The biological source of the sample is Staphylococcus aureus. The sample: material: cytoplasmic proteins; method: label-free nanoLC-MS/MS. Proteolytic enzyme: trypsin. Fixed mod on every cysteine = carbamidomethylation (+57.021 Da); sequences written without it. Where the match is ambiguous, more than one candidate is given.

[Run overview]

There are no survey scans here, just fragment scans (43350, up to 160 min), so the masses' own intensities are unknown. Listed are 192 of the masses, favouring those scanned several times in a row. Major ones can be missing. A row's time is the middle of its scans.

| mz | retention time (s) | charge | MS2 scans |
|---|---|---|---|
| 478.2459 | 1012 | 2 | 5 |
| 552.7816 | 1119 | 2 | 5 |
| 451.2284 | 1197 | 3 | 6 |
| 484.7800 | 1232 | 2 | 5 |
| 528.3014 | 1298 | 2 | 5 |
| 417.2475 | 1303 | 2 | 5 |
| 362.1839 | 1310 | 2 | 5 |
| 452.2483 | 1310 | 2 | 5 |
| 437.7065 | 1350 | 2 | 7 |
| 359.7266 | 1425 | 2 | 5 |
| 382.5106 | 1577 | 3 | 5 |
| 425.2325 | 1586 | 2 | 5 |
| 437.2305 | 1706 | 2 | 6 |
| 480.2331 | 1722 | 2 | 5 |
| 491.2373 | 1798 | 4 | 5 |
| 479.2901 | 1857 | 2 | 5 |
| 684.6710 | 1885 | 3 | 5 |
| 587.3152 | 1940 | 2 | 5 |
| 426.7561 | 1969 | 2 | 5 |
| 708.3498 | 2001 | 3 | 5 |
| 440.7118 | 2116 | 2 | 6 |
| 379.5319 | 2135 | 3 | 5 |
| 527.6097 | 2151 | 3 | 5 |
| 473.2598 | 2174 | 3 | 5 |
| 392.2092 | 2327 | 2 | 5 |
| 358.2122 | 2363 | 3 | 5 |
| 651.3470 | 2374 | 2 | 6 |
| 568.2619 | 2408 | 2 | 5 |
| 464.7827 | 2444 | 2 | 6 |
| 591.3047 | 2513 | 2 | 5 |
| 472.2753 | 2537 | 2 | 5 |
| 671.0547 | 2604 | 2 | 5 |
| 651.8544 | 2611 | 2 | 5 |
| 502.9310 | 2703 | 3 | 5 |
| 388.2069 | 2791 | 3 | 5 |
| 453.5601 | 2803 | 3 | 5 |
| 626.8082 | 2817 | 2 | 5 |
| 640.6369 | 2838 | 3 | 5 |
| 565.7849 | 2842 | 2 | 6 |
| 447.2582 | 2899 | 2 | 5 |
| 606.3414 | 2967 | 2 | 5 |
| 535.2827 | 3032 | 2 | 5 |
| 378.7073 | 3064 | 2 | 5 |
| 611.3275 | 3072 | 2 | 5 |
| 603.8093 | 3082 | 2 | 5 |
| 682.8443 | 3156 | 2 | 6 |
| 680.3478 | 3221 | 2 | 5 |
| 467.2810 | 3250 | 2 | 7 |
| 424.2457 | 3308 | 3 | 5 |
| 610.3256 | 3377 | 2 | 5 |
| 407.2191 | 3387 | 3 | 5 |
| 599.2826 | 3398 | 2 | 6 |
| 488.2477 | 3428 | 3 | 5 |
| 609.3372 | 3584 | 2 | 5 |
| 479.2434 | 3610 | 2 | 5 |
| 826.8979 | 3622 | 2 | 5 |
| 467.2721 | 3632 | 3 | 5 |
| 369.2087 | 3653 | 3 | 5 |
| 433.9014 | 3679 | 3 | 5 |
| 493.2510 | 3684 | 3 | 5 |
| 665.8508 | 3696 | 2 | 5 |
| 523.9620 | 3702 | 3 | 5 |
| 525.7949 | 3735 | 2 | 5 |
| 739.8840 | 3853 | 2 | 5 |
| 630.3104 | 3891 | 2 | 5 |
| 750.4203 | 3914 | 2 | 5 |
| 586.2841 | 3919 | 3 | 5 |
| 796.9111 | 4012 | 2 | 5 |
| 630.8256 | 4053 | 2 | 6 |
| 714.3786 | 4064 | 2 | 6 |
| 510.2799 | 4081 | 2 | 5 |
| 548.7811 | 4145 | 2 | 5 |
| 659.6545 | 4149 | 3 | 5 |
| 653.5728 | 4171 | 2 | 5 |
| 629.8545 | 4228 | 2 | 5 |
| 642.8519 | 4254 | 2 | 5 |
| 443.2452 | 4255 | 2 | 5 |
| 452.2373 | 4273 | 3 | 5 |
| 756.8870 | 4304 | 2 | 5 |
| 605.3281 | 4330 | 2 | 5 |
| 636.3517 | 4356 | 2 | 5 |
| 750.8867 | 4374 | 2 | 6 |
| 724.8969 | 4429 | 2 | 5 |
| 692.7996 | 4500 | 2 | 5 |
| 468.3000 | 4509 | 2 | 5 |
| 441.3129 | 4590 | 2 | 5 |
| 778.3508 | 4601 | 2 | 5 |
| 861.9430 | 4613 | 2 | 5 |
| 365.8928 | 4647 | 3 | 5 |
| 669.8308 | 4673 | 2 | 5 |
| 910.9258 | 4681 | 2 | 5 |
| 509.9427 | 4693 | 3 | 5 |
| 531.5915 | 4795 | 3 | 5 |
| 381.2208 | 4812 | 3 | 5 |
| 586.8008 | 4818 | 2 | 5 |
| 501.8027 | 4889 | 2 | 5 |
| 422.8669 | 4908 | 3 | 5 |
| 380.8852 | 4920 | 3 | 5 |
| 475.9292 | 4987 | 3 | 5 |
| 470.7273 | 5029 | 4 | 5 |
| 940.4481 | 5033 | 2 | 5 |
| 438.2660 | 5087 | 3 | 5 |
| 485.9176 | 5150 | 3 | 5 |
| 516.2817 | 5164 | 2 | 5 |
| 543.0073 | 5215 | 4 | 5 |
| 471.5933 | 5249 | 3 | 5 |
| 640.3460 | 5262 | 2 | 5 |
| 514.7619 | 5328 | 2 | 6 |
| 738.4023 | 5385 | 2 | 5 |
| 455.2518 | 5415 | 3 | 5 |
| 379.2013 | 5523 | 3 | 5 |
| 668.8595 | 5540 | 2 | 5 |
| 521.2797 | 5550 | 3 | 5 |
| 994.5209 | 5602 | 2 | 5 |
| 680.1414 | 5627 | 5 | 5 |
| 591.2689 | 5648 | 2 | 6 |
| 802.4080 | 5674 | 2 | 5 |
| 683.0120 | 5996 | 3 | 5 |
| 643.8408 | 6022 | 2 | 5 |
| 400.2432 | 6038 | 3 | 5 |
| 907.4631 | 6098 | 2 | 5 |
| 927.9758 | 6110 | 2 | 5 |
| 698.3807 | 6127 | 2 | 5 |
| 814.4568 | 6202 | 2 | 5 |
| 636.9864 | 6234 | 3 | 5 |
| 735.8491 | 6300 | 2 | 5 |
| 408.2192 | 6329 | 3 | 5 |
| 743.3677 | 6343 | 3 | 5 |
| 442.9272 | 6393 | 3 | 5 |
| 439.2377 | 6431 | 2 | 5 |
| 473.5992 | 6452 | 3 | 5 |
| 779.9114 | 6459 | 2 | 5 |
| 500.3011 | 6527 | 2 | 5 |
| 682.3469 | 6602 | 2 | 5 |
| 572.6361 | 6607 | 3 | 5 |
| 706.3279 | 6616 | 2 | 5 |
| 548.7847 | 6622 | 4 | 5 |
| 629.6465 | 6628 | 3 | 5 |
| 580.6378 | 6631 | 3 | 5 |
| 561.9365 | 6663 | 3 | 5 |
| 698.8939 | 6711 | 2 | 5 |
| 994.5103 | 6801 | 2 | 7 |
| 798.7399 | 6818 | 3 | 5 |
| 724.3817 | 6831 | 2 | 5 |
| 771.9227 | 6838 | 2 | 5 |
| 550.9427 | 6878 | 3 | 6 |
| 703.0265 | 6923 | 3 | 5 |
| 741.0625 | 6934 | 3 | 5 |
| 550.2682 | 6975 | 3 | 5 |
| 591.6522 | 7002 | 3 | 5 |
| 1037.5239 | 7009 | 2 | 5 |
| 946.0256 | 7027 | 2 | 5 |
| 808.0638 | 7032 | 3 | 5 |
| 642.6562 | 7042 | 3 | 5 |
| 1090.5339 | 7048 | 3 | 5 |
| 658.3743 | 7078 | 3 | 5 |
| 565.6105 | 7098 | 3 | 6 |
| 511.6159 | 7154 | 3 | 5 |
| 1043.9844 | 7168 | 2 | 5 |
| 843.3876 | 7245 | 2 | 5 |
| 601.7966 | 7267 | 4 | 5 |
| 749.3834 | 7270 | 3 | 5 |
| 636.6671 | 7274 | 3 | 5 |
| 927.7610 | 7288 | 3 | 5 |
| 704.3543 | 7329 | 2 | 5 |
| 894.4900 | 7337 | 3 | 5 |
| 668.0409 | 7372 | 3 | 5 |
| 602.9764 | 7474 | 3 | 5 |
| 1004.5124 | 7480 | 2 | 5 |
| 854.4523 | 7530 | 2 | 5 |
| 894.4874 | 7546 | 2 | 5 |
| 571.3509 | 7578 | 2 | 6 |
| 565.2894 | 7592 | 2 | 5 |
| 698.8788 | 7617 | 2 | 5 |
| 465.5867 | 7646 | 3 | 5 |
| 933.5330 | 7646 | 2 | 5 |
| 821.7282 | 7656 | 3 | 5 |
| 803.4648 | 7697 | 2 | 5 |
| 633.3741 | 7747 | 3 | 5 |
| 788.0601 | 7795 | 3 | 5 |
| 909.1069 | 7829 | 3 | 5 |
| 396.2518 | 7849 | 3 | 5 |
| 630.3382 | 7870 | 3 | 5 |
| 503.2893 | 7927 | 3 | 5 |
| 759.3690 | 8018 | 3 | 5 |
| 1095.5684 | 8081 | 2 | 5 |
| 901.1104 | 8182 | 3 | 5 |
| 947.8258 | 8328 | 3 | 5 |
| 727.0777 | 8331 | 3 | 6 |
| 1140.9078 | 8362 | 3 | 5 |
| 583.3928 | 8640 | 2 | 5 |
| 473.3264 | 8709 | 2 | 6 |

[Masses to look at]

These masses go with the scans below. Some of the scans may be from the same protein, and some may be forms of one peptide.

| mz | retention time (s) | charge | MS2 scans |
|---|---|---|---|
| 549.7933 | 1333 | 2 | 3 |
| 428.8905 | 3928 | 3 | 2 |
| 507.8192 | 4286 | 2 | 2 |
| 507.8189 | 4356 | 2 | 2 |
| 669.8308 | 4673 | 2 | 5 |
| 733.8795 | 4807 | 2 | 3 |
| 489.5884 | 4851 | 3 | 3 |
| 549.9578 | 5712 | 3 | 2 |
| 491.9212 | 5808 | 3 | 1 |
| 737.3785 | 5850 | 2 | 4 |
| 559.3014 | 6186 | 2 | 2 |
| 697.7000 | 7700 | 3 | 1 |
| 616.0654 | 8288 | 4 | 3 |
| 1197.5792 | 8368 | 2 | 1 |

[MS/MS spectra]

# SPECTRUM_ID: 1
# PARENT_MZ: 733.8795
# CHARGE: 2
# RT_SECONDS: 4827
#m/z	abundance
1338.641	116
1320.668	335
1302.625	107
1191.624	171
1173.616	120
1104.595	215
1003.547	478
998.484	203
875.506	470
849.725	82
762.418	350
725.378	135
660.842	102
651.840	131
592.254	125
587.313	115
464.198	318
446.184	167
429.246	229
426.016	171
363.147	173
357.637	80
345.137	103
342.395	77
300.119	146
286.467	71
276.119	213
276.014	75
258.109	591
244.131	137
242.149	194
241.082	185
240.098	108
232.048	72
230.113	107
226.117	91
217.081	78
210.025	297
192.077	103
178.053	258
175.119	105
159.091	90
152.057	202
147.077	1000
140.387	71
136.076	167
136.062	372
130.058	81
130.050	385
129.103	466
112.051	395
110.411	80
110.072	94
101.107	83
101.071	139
Peak identities: y1 +Q = 147.077; y2 +E = 276.119; y3 +S = 363.147; y4 +T = 464.198; y5 +Q = 592.254; y12 = 1338.641; b2 +KD = 244.131; b4 +GK = 429.246; b7 +YGL = 762.418; b8 +I = 875.506; b9 +Q = 1003.547; b10 +T = 1104.595; b11 +S = 1191.624; b12 +E = 1320.668; b12++ = 660.842; y1-NH3 = 130.050; y2-H2O = 258.109; y3-H2O = 345.137; y4-H2O = 446.184; b2-H2O = 226.117; b11-H2O = 1173.616; b11-H2O++ = 587.313; b12-H2O++ = 651.840; a1 = 101.107; precursor-NH3++ = 725.378; internal-SE = 217.081; internal-QT = 230.113; internal-IQ = 242.149; imm(Q) = 101.071; imm(Y) = 136.076
Top hit: KDGKYGLIQTSEQ
Reliability: 99%

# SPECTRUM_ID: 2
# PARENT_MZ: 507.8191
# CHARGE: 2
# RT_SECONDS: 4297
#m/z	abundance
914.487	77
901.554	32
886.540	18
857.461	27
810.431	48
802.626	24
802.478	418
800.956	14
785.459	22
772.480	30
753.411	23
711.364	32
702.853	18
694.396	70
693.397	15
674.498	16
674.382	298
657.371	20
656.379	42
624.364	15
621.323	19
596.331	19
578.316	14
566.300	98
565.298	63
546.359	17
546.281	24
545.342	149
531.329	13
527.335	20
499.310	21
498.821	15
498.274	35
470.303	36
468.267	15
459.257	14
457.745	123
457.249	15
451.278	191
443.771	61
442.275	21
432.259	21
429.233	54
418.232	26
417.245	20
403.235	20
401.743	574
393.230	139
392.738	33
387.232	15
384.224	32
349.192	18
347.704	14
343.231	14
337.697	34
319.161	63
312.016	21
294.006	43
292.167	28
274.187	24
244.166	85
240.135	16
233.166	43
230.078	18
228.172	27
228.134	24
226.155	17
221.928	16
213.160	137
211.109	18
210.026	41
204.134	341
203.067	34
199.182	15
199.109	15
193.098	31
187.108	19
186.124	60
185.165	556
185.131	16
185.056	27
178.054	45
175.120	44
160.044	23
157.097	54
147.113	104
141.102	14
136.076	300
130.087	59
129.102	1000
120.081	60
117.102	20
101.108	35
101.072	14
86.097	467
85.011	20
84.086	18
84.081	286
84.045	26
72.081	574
Peak identities: nothing assigned
Top hit: not identified
A peptide near this m/z would explain some peaks: VGYKFVDGK (2+), giving y1 = 147.113; b2 = 157.097; y2 = 204.134; y3 = 319.161; y4 = 418.232; y5 = 565.298; y6 = 693.397; b6 = 694.396

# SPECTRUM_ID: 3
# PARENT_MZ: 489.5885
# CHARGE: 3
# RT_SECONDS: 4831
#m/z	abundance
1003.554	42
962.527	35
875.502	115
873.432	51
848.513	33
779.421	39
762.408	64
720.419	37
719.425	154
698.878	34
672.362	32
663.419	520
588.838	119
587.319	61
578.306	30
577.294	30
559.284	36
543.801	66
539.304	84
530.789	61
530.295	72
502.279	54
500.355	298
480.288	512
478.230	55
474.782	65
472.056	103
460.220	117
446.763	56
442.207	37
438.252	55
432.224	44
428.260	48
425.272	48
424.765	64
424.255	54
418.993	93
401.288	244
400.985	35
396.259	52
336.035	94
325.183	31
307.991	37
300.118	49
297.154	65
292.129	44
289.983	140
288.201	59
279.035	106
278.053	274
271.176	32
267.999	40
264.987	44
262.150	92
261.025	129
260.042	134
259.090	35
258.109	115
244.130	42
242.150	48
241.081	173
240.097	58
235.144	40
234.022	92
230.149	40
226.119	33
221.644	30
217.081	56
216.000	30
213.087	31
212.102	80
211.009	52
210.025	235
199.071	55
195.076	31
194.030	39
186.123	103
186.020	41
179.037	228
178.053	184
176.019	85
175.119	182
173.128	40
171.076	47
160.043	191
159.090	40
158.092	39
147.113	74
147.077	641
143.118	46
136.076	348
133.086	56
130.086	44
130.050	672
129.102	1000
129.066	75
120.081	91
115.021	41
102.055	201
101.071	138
Same neutral mass as scan 1, in a different charge state and at about the same time. Shared peaks include that scan's b2, b7, b8, b9 and y1.
Peak identities: y1 +Q = 147.077; b2 +KD = 244.130; b7 = 762.408; b8 +I = 875.502; b8++ = 438.252; b9 +Q = 1003.554; b9++ = 502.279; y1-H2O = 129.066; y1-NH3 = 130.050; y2-H2O = 258.109; y2-NH3 = 259.090; b2-H2O = 226.119; b10-H2O++ = 543.801; b11-H2O++ = 587.319; imm(Q) = 101.071; imm(E) = 102.055; imm(Y) = 136.076
Top hit: KDGKYGLIQTSEQ
Reliability: 90%

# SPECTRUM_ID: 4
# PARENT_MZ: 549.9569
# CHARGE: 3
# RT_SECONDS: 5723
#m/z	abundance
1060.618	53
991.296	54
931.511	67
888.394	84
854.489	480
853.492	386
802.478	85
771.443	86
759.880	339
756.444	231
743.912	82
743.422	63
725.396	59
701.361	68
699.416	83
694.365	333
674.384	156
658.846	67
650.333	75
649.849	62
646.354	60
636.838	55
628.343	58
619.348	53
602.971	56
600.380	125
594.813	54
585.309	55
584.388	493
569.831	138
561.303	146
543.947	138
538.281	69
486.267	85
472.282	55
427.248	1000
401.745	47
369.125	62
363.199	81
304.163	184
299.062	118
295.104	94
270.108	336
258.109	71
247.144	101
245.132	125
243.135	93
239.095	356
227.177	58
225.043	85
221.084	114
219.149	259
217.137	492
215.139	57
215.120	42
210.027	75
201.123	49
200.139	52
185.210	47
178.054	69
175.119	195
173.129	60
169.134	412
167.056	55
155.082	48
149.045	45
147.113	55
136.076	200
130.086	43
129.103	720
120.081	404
Peak identities: y1 +K = 147.113; y5 = 600.380; y7 +GN = 771.443; y11++ = 636.838; y12++ +E = 701.361; b2 +FV = 247.144; y1-H2O = 129.103; y1-NH3 = 130.086; y3-NH3++ = 200.139; a2 = 219.149; precursor-H2O+++ = 543.947; imm(F) = 120.081
Top hit: FVELMEQGNPSLRK
Reliability: 55%

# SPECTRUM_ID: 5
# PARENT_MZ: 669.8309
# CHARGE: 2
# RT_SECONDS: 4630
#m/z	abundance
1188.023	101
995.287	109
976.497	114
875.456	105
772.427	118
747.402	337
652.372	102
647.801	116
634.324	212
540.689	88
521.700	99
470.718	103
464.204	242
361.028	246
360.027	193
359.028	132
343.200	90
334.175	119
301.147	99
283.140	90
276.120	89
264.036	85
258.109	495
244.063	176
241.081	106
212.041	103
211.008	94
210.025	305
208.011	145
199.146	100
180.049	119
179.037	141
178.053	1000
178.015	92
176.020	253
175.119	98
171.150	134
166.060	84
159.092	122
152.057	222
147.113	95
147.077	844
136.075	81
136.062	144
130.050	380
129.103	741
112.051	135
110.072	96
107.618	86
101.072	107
Against scan 3, the neutral mass is about 128.10 Da lighter. Recurring here: scan 3's y1. Moved by the same mass: that scan's b7 to 634.324 (b6 here), b8 to 747.402 (b7 here), b9 to 875.456 (b8 here).
Peak identities: y1 +Q = 147.077; y2 +E = 276.120; y4 +TS = 464.204; b3 +DGK = 301.147; b6 +YGL = 634.324; b7 +I = 747.402; b8 +Q = 875.456; b9 +T = 976.497; y1-NH3 = 130.050; y2-H2O = 258.109; b3-H2O = 283.140; internal-YGL = 334.175; internal-IQT = 343.200; imm(Q) = 101.072; imm(Y) = 136.075
Top hit: DGKYGLIQTSEQ
Reliability: 99%

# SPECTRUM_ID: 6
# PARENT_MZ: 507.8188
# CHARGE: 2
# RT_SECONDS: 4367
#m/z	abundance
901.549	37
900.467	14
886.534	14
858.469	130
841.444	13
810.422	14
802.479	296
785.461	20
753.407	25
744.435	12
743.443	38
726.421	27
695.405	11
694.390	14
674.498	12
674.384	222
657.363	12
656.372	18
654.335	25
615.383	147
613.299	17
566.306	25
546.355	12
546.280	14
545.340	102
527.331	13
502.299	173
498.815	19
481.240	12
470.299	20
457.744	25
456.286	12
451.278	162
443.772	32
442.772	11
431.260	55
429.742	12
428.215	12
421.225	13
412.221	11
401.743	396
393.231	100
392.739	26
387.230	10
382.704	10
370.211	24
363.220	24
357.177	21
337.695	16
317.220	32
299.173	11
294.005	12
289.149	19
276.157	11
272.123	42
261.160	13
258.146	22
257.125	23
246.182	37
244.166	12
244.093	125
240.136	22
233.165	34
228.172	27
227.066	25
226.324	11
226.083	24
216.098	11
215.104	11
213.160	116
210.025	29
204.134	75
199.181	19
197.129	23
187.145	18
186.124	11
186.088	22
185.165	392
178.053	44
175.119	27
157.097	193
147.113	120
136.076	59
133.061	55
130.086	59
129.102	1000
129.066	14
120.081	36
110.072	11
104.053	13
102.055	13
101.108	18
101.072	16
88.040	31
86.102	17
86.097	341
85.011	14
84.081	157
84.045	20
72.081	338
Peak identities: nothing assigned
Top hit: no peptide assigned
A peptide near this m/z would explain some peaks: GVDQLANAVK (2+), giving y1 = 147.113; b2 = 157.097; y2 = 246.182; b3 = 272.123; y3 = 317.220; y4 = 431.260; y5 = 502.299; y6 = 615.383; y7 = 743.443; y8 = 858.469

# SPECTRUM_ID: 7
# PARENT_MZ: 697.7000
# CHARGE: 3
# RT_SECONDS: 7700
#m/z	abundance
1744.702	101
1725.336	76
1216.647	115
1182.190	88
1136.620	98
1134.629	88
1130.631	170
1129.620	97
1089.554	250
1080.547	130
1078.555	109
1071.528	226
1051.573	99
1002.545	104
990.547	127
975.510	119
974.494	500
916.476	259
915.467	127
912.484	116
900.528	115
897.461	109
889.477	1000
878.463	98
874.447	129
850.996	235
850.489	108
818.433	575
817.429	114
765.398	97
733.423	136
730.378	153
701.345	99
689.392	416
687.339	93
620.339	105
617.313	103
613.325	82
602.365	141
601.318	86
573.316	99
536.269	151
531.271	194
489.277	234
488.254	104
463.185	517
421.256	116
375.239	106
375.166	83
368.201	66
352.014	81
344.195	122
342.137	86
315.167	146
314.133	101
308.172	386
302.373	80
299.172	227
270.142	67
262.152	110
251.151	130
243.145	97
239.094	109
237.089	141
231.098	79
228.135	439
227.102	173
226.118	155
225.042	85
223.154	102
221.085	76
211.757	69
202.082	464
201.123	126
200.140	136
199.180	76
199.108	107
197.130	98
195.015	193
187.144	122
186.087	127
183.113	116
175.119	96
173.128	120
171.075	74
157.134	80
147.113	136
Peak identities: y1 +R = 175.119; y2 +S = 262.152; y3 +I = 375.239; y4 +N = 489.277; y5 +L = 602.365; y6 +S = 689.392; y7 +E = 818.433; y8 +A = 889.477; y9 +I = 1002.545; b2 +NK = 243.145; b5 +PNY = 617.313; b6 +I = 730.378; b7 +S = 817.429; b8 +G = 874.447; b10 +QS = 1089.554; b17++ = 915.467; y17-NH3++ = 916.476; b2-NH3 = 226.118; b10-H2O = 1071.528; b10-H2O++ = 536.269; internal-SLN = 315.167; internal-PNY = 375.166; internal-PNYI = 488.254
Top hit: NKPNYISGQSIAESLNISR
Reliability: 99%

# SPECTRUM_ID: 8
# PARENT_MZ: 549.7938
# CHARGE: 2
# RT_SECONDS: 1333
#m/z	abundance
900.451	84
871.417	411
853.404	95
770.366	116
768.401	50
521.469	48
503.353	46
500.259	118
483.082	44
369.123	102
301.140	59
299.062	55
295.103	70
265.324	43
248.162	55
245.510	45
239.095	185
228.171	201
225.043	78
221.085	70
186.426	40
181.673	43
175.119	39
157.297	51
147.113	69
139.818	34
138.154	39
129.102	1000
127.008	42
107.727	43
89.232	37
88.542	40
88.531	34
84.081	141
Peak identities: y1 +K = 147.113; y2 +T = 248.162; y7 = 770.366; y8 +T = 871.417; y9++ +K = 500.259; b2 +VK = 228.171; y1-H2O = 129.102; y8-H2O = 853.404; imm(K-NH3) = 84.081
Top hit: VKTYSNSATK
Reliability: 99%

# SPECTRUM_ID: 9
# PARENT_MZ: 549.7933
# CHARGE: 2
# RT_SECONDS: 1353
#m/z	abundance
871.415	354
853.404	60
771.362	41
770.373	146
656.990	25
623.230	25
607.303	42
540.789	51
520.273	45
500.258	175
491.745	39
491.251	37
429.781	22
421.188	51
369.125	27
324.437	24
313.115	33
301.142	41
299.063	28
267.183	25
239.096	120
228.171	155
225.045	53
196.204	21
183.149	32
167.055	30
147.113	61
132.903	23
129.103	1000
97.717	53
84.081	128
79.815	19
The same precursor as scan 8 and at about the same time. The peaks in common include scan 8's b2, y1, y7, y8 and y9++.
Peak identities: y1 +K = 147.113; y5 = 520.273; y6 +S = 607.303; y7 +Y = 770.373; y8 +T = 871.415; y9++ +K = 500.258; b2 +VK = 228.171; y1-H2O = 129.103; y8-H2O = 853.404; y9-H2O++ = 491.251; y9-NH3++ = 491.745; precursor-H2O++ = 540.789; imm(K-NH3) = 84.081
Top hit: VKTYSNSATK
Reliability: 99%

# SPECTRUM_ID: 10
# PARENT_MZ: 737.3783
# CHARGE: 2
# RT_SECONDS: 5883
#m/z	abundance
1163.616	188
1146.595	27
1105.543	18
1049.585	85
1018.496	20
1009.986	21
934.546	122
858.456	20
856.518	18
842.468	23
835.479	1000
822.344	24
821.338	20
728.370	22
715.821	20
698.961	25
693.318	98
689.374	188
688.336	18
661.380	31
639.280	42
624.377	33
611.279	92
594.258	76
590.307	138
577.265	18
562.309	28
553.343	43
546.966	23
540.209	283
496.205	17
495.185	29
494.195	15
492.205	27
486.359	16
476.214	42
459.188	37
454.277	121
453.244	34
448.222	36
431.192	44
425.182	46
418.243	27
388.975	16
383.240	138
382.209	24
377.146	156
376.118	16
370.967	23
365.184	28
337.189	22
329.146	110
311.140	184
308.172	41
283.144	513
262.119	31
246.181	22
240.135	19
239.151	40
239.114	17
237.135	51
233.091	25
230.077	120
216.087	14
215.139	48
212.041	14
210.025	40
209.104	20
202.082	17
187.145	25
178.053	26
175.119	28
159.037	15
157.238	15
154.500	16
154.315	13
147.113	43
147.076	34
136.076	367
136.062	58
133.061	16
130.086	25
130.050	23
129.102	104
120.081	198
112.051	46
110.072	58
Peak identities: y1 +K = 147.113; y2 +V = 246.181; y3 +H = 383.240; y4 +A = 454.277; y5 +V = 553.343; y6 +A = 624.377; y8 +PN = 835.479; y8++ = 418.243; y9 +V = 934.546; y11 +ND = 1163.616; b2 +YF = 311.140; b3 +N = 425.182; b4 +D = 540.209; b5 +V = 639.280; y1-H2O = 129.102; y1-NH3 = 130.086; y11-NH3 = 1146.595; a2 = 283.144; a5 = 611.279; precursor-H2O++ = 728.370; internal-ND-CO = 202.082; internal-AH = 209.104; internal-ND = 230.077; internal-HV = 237.135; internal-FN = 262.119; internal-VAH = 308.172; internal-NDV = 329.146; internal-FND = 377.146; internal-VPNA = 382.209; internal-PNAVA = 453.244; internal-FNDV = 476.214; internal-PNAVAH = 590.307; imm(H) = 110.072; imm(F) = 120.081; imm(Y) = 136.076
Top hit: YFNDVPNAVAHVK
Reliability: 99%

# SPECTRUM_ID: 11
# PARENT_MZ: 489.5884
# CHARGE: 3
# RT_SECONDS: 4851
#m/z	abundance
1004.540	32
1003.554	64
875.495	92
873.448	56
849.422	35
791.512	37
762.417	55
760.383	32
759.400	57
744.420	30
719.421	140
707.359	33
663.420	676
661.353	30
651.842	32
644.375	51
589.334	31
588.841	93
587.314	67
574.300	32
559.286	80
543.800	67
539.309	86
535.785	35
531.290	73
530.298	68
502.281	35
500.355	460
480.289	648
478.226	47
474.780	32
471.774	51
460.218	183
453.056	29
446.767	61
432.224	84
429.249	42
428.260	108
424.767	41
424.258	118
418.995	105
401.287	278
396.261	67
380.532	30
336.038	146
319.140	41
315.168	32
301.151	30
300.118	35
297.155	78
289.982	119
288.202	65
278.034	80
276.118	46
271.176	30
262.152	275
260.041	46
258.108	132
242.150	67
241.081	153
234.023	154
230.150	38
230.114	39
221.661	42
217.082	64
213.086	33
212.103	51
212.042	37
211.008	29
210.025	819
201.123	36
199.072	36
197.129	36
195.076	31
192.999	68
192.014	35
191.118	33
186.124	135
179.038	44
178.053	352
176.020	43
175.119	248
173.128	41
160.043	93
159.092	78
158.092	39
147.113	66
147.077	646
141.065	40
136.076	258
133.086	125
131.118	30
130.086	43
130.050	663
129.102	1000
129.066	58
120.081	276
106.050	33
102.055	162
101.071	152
Same precursor as scan 3 and at about the same time. Shared peaks include scan 3's b7, b8, b9, b9++ and y1.
Peak identities: y1 +Q = 147.077; y2 +E = 276.118; b3 +KDG = 301.151; b4 +K = 429.249; b7 +YGL = 762.417; b8 +I = 875.495; b9 +Q = 1003.554; b9++ = 502.281; y1-H2O = 129.066; y1-NH3 = 130.050; y2-H2O = 258.108; b5-H2O = 574.300; b10-H2O++ = 543.800; b11-H2O++ = 587.314; b12-H2O++ = 651.842; imm(Q) = 101.071; imm(E) = 102.055; imm(Y) = 136.076
Top hit: KDGKYGLIQTSEQ
Reliability: 99%

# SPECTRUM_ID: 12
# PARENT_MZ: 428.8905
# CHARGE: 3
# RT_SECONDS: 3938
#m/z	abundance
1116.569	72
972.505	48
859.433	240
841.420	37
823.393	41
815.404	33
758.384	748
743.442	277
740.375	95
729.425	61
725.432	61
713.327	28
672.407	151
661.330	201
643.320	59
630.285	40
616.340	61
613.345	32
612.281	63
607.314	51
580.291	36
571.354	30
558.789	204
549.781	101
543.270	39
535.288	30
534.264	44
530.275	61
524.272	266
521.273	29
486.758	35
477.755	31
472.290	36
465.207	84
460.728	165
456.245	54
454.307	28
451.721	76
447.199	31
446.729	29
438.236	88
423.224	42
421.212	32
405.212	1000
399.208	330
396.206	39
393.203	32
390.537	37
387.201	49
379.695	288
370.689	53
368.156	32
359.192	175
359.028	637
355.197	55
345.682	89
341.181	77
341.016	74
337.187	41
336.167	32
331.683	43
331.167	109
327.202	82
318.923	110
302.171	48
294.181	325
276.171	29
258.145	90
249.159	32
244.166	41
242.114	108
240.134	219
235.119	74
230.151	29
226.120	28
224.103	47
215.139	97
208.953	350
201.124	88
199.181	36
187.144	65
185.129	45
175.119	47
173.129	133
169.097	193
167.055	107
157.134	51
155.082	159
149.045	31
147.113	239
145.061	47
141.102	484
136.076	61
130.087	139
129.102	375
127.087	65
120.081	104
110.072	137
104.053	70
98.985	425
Peak identities: nothing assigned
Top hit: unassigned

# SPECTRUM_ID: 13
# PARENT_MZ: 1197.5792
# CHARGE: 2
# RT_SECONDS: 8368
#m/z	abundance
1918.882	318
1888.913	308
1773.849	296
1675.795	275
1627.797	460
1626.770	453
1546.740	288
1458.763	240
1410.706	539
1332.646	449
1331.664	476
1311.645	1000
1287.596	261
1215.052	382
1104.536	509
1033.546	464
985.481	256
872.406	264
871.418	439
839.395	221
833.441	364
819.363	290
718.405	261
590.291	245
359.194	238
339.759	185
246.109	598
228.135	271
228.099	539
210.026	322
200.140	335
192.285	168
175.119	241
Peak identities: y7 = 718.405; y8 +D = 833.441; y10 +SI = 1033.546; y12 +YD = 1311.645; y13 +V = 1410.706; y15 +SE = 1626.770; y16 +F = 1773.849; y17 +D = 1888.913; b3 +SSA = 246.109; b4 +L = 359.194; y2-H2O = 200.140; b3-H2O = 228.099
Top hit: SSALFDFSEVYDSIDSTQLAAK
Reliability: 90%

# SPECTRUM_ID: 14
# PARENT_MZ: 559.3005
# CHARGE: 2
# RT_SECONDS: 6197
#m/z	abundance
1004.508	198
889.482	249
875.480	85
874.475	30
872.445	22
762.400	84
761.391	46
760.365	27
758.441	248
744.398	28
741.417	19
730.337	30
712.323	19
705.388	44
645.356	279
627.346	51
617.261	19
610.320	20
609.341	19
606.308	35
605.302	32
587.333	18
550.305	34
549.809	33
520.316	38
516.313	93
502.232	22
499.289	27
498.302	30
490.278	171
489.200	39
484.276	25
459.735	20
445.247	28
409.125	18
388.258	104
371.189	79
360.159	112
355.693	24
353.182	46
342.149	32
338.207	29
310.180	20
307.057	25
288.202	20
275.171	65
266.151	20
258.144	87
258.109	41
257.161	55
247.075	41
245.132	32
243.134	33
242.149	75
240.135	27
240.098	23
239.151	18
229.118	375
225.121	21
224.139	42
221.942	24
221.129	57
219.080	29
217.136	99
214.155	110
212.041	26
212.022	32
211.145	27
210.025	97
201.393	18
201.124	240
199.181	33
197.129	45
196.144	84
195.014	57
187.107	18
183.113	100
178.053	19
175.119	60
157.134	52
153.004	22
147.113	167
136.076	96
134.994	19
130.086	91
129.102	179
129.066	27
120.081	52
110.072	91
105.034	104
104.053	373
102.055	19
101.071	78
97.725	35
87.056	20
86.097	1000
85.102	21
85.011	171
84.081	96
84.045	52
Peak identities: y1 +K = 147.113; y2 +Q = 275.171; y3 +L = 388.258; y4 +Q = 516.313; y5 +E = 645.356; y6 +L = 758.441; y7 +M = 889.482; y7++ = 445.247; y8 +D = 1004.508; b2 +LD = 229.118; b3 +M = 360.159; b6 +LEQ = 730.337; y1-H2O = 129.102; y1-NH3 = 130.086; y2-H2O = 257.161; y2-NH3 = 258.144; y4-H2O = 498.302; y4-NH3 = 499.289; y5-H2O = 627.346; y6-NH3 = 741.417; b3-H2O = 342.149; a2 = 201.124; internal-QL-CO = 214.155; internal-ML-CO = 217.136; internal-DM-CO = 219.080; internal-LE-H2O = 225.121; internal-EQ-H2O = 240.098; internal-QL = 242.149; internal-LE = 243.134; internal-ML = 245.132; internal-DM = 247.075; internal-EQ = 258.109; internal-LEQ-H2O = 353.182; internal-LEQ = 371.189; internal-LEQL = 484.276; internal-DMLE = 489.200; internal-MLEQ = 502.232; imm(E-H2O) = 84.045; imm(K-NH3) = 84.081; imm(L/I) = 86.097; imm(Q) = 101.071; imm(E) = 102.055; imm(M) = 104.053
Top hit: LDMLEQLQK
Reliability: 99%

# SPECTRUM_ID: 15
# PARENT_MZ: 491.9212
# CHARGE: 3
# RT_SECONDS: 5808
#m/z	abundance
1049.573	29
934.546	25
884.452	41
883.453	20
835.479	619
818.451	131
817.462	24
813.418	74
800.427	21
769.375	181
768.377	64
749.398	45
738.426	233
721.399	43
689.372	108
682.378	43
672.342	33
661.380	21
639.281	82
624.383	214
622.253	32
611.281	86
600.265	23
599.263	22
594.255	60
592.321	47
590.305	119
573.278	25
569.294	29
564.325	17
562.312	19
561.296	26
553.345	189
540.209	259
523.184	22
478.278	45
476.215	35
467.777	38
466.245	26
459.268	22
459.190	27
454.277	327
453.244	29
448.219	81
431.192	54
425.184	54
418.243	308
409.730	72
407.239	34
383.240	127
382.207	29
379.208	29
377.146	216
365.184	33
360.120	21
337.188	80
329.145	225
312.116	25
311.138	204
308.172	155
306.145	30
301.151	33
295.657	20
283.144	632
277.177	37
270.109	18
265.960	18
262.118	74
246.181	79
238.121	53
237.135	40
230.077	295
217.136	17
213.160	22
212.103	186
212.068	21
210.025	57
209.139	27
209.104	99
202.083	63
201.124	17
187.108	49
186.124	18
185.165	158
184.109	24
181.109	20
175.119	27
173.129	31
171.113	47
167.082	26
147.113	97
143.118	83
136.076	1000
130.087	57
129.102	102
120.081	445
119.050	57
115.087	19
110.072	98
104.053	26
Same neutral mass as scan 10, at another charge. The peaks in common include scan 10's y2, y3, y4, y5, y6, y8, y8++ and y9.
Peak identities: y1 +K = 147.113; y2 +V = 246.181; y3 +H = 383.240; y4 +A = 454.277; y5 +V = 553.345; y5++ = 277.177; y6 +A = 624.383; y7 +N = 738.426; y8 +P = 835.479; y8++ = 418.243; y9 +V = 934.546; y9++ = 467.777; y10 +D = 1049.573; b2 +YF = 311.138; b3 +N = 425.184; b4 +D = 540.209; b5 +V = 639.281; y1-H2O = 129.102; y1-NH3 = 130.087; y7-NH3 = 721.399; y8-NH3 = 818.451; y8-NH3++ = 409.730; y9-NH3++ = 459.268; b4-NH3 = 523.184; b5-NH3 = 622.253; a2 = 283.144; a5 = 611.281; internal-AV-CO = 143.118; internal-AV = 171.113; internal-AH-CO = 181.109; internal-PN-CO = 184.109; internal-ND-CO = 202.083; internal-AH = 209.104; internal-HV-CO = 209.139; internal-PN = 212.103; internal-ND = 230.077; internal-HV = 237.135; internal-FN = 262.118; internal-VAH = 308.172; internal-NDV = 329.145; internal-FND = 377.146; internal-AVAH = 379.208; internal-VPNA = 382.207; internal-VAHV = 407.239; internal-PNAVA = 453.244; internal-FNDV = 476.215; internal-PNAVAH = 590.305; imm(H) = 110.072; imm(F) = 120.081; imm(Y) = 136.076
Top hit: YFNDVPNAVAHVK
Reliability: 99%

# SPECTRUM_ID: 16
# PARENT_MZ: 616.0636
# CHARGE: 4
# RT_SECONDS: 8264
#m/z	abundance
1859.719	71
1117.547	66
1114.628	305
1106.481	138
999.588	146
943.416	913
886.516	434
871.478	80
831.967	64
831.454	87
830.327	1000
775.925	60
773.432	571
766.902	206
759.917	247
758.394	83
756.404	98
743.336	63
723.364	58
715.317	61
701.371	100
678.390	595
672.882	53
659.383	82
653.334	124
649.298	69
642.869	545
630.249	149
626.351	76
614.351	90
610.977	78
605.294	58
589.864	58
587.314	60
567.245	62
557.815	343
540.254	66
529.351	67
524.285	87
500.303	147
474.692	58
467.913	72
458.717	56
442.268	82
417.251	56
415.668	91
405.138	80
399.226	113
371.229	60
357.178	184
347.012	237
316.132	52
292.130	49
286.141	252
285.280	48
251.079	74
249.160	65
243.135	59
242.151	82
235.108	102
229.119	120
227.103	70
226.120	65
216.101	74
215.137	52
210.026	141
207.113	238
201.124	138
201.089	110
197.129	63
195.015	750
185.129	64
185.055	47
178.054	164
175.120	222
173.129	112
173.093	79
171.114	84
Peak identities: y1 +R = 175.120; y3 +LE = 417.251; y5 +NK = 659.383; y6 +N = 773.432; y7 +I = 886.516; y8 +L = 999.588; y8++ = 500.303; y9 +D = 1114.628; y9++ = 557.815; y10++ +I = 614.351; y11++ +G = 642.869; y12++ +A = 678.390; y13++ +Y = 759.917; b2 +AE = 201.089; b7 = 830.327; b7++ = 415.668; b8 +L = 943.416; b9 +Y = 1106.481; y6-NH3 = 756.404; b4-NH3++ = 235.108; b5-NH3++ = 292.130; a2 = 173.093; internal-GI = 171.114; internal-DL-CO = 201.124; internal-DL = 229.119; internal-AGI = 242.151; internal-LE = 243.135; internal-GID = 286.141; internal-AGID = 357.178; internal-KLE = 371.229; internal-GIDL = 399.226
Top hit: AEERNDDLYAGIDLINNKLER
Reliability: 99%

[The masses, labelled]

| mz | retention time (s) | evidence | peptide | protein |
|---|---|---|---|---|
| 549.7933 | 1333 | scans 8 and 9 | VKTYSNSATK | hpf |
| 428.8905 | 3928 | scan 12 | unassigned | - |
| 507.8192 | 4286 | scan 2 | unassigned | - |
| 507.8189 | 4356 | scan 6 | unassigned | - |
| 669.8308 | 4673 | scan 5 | DGKYGLIQTSEQ | hpf |
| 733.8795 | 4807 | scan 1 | KDGKYGLIQTSEQ | hpf |
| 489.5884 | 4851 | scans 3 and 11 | KDGKYGLIQTSEQ | hpf |
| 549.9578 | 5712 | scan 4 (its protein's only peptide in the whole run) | FVELMEQGNPSLRK (uncertain) | SAV0765, if the peptide is right (rests on one peptide) |
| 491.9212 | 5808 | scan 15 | YFNDVPNAVAHVK | hpf |
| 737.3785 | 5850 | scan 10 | YFNDVPNAVAHVK | hpf |
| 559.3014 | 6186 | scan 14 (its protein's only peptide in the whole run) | LDMLEQLQK | nfrA (rests on one peptide) |
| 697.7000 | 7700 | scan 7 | NKPNYISGQSIAESLNISR | birA |
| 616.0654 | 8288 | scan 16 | AEERNDDLYAGIDLINNKLER | hpf |
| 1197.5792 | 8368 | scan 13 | SSALFDFSEVYDSIDSTQLAAK | birA |

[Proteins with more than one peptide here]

- Scans 1, 3, 5, 8, 9, 10, 11, 15 and 16: 5 peptides of Ribosome hibernation promotion factor (hpf, Q99VM3). These scans cover residues 31-53, 67-87 and 178-190 of its 190 residues.
- Scans 7 and 13: 2 peptides of Bifunctional ligase/repressor BirA (birA, A0AAN1ZN12). These scans cover residues 15-33 and 78-99 of its 323 residues.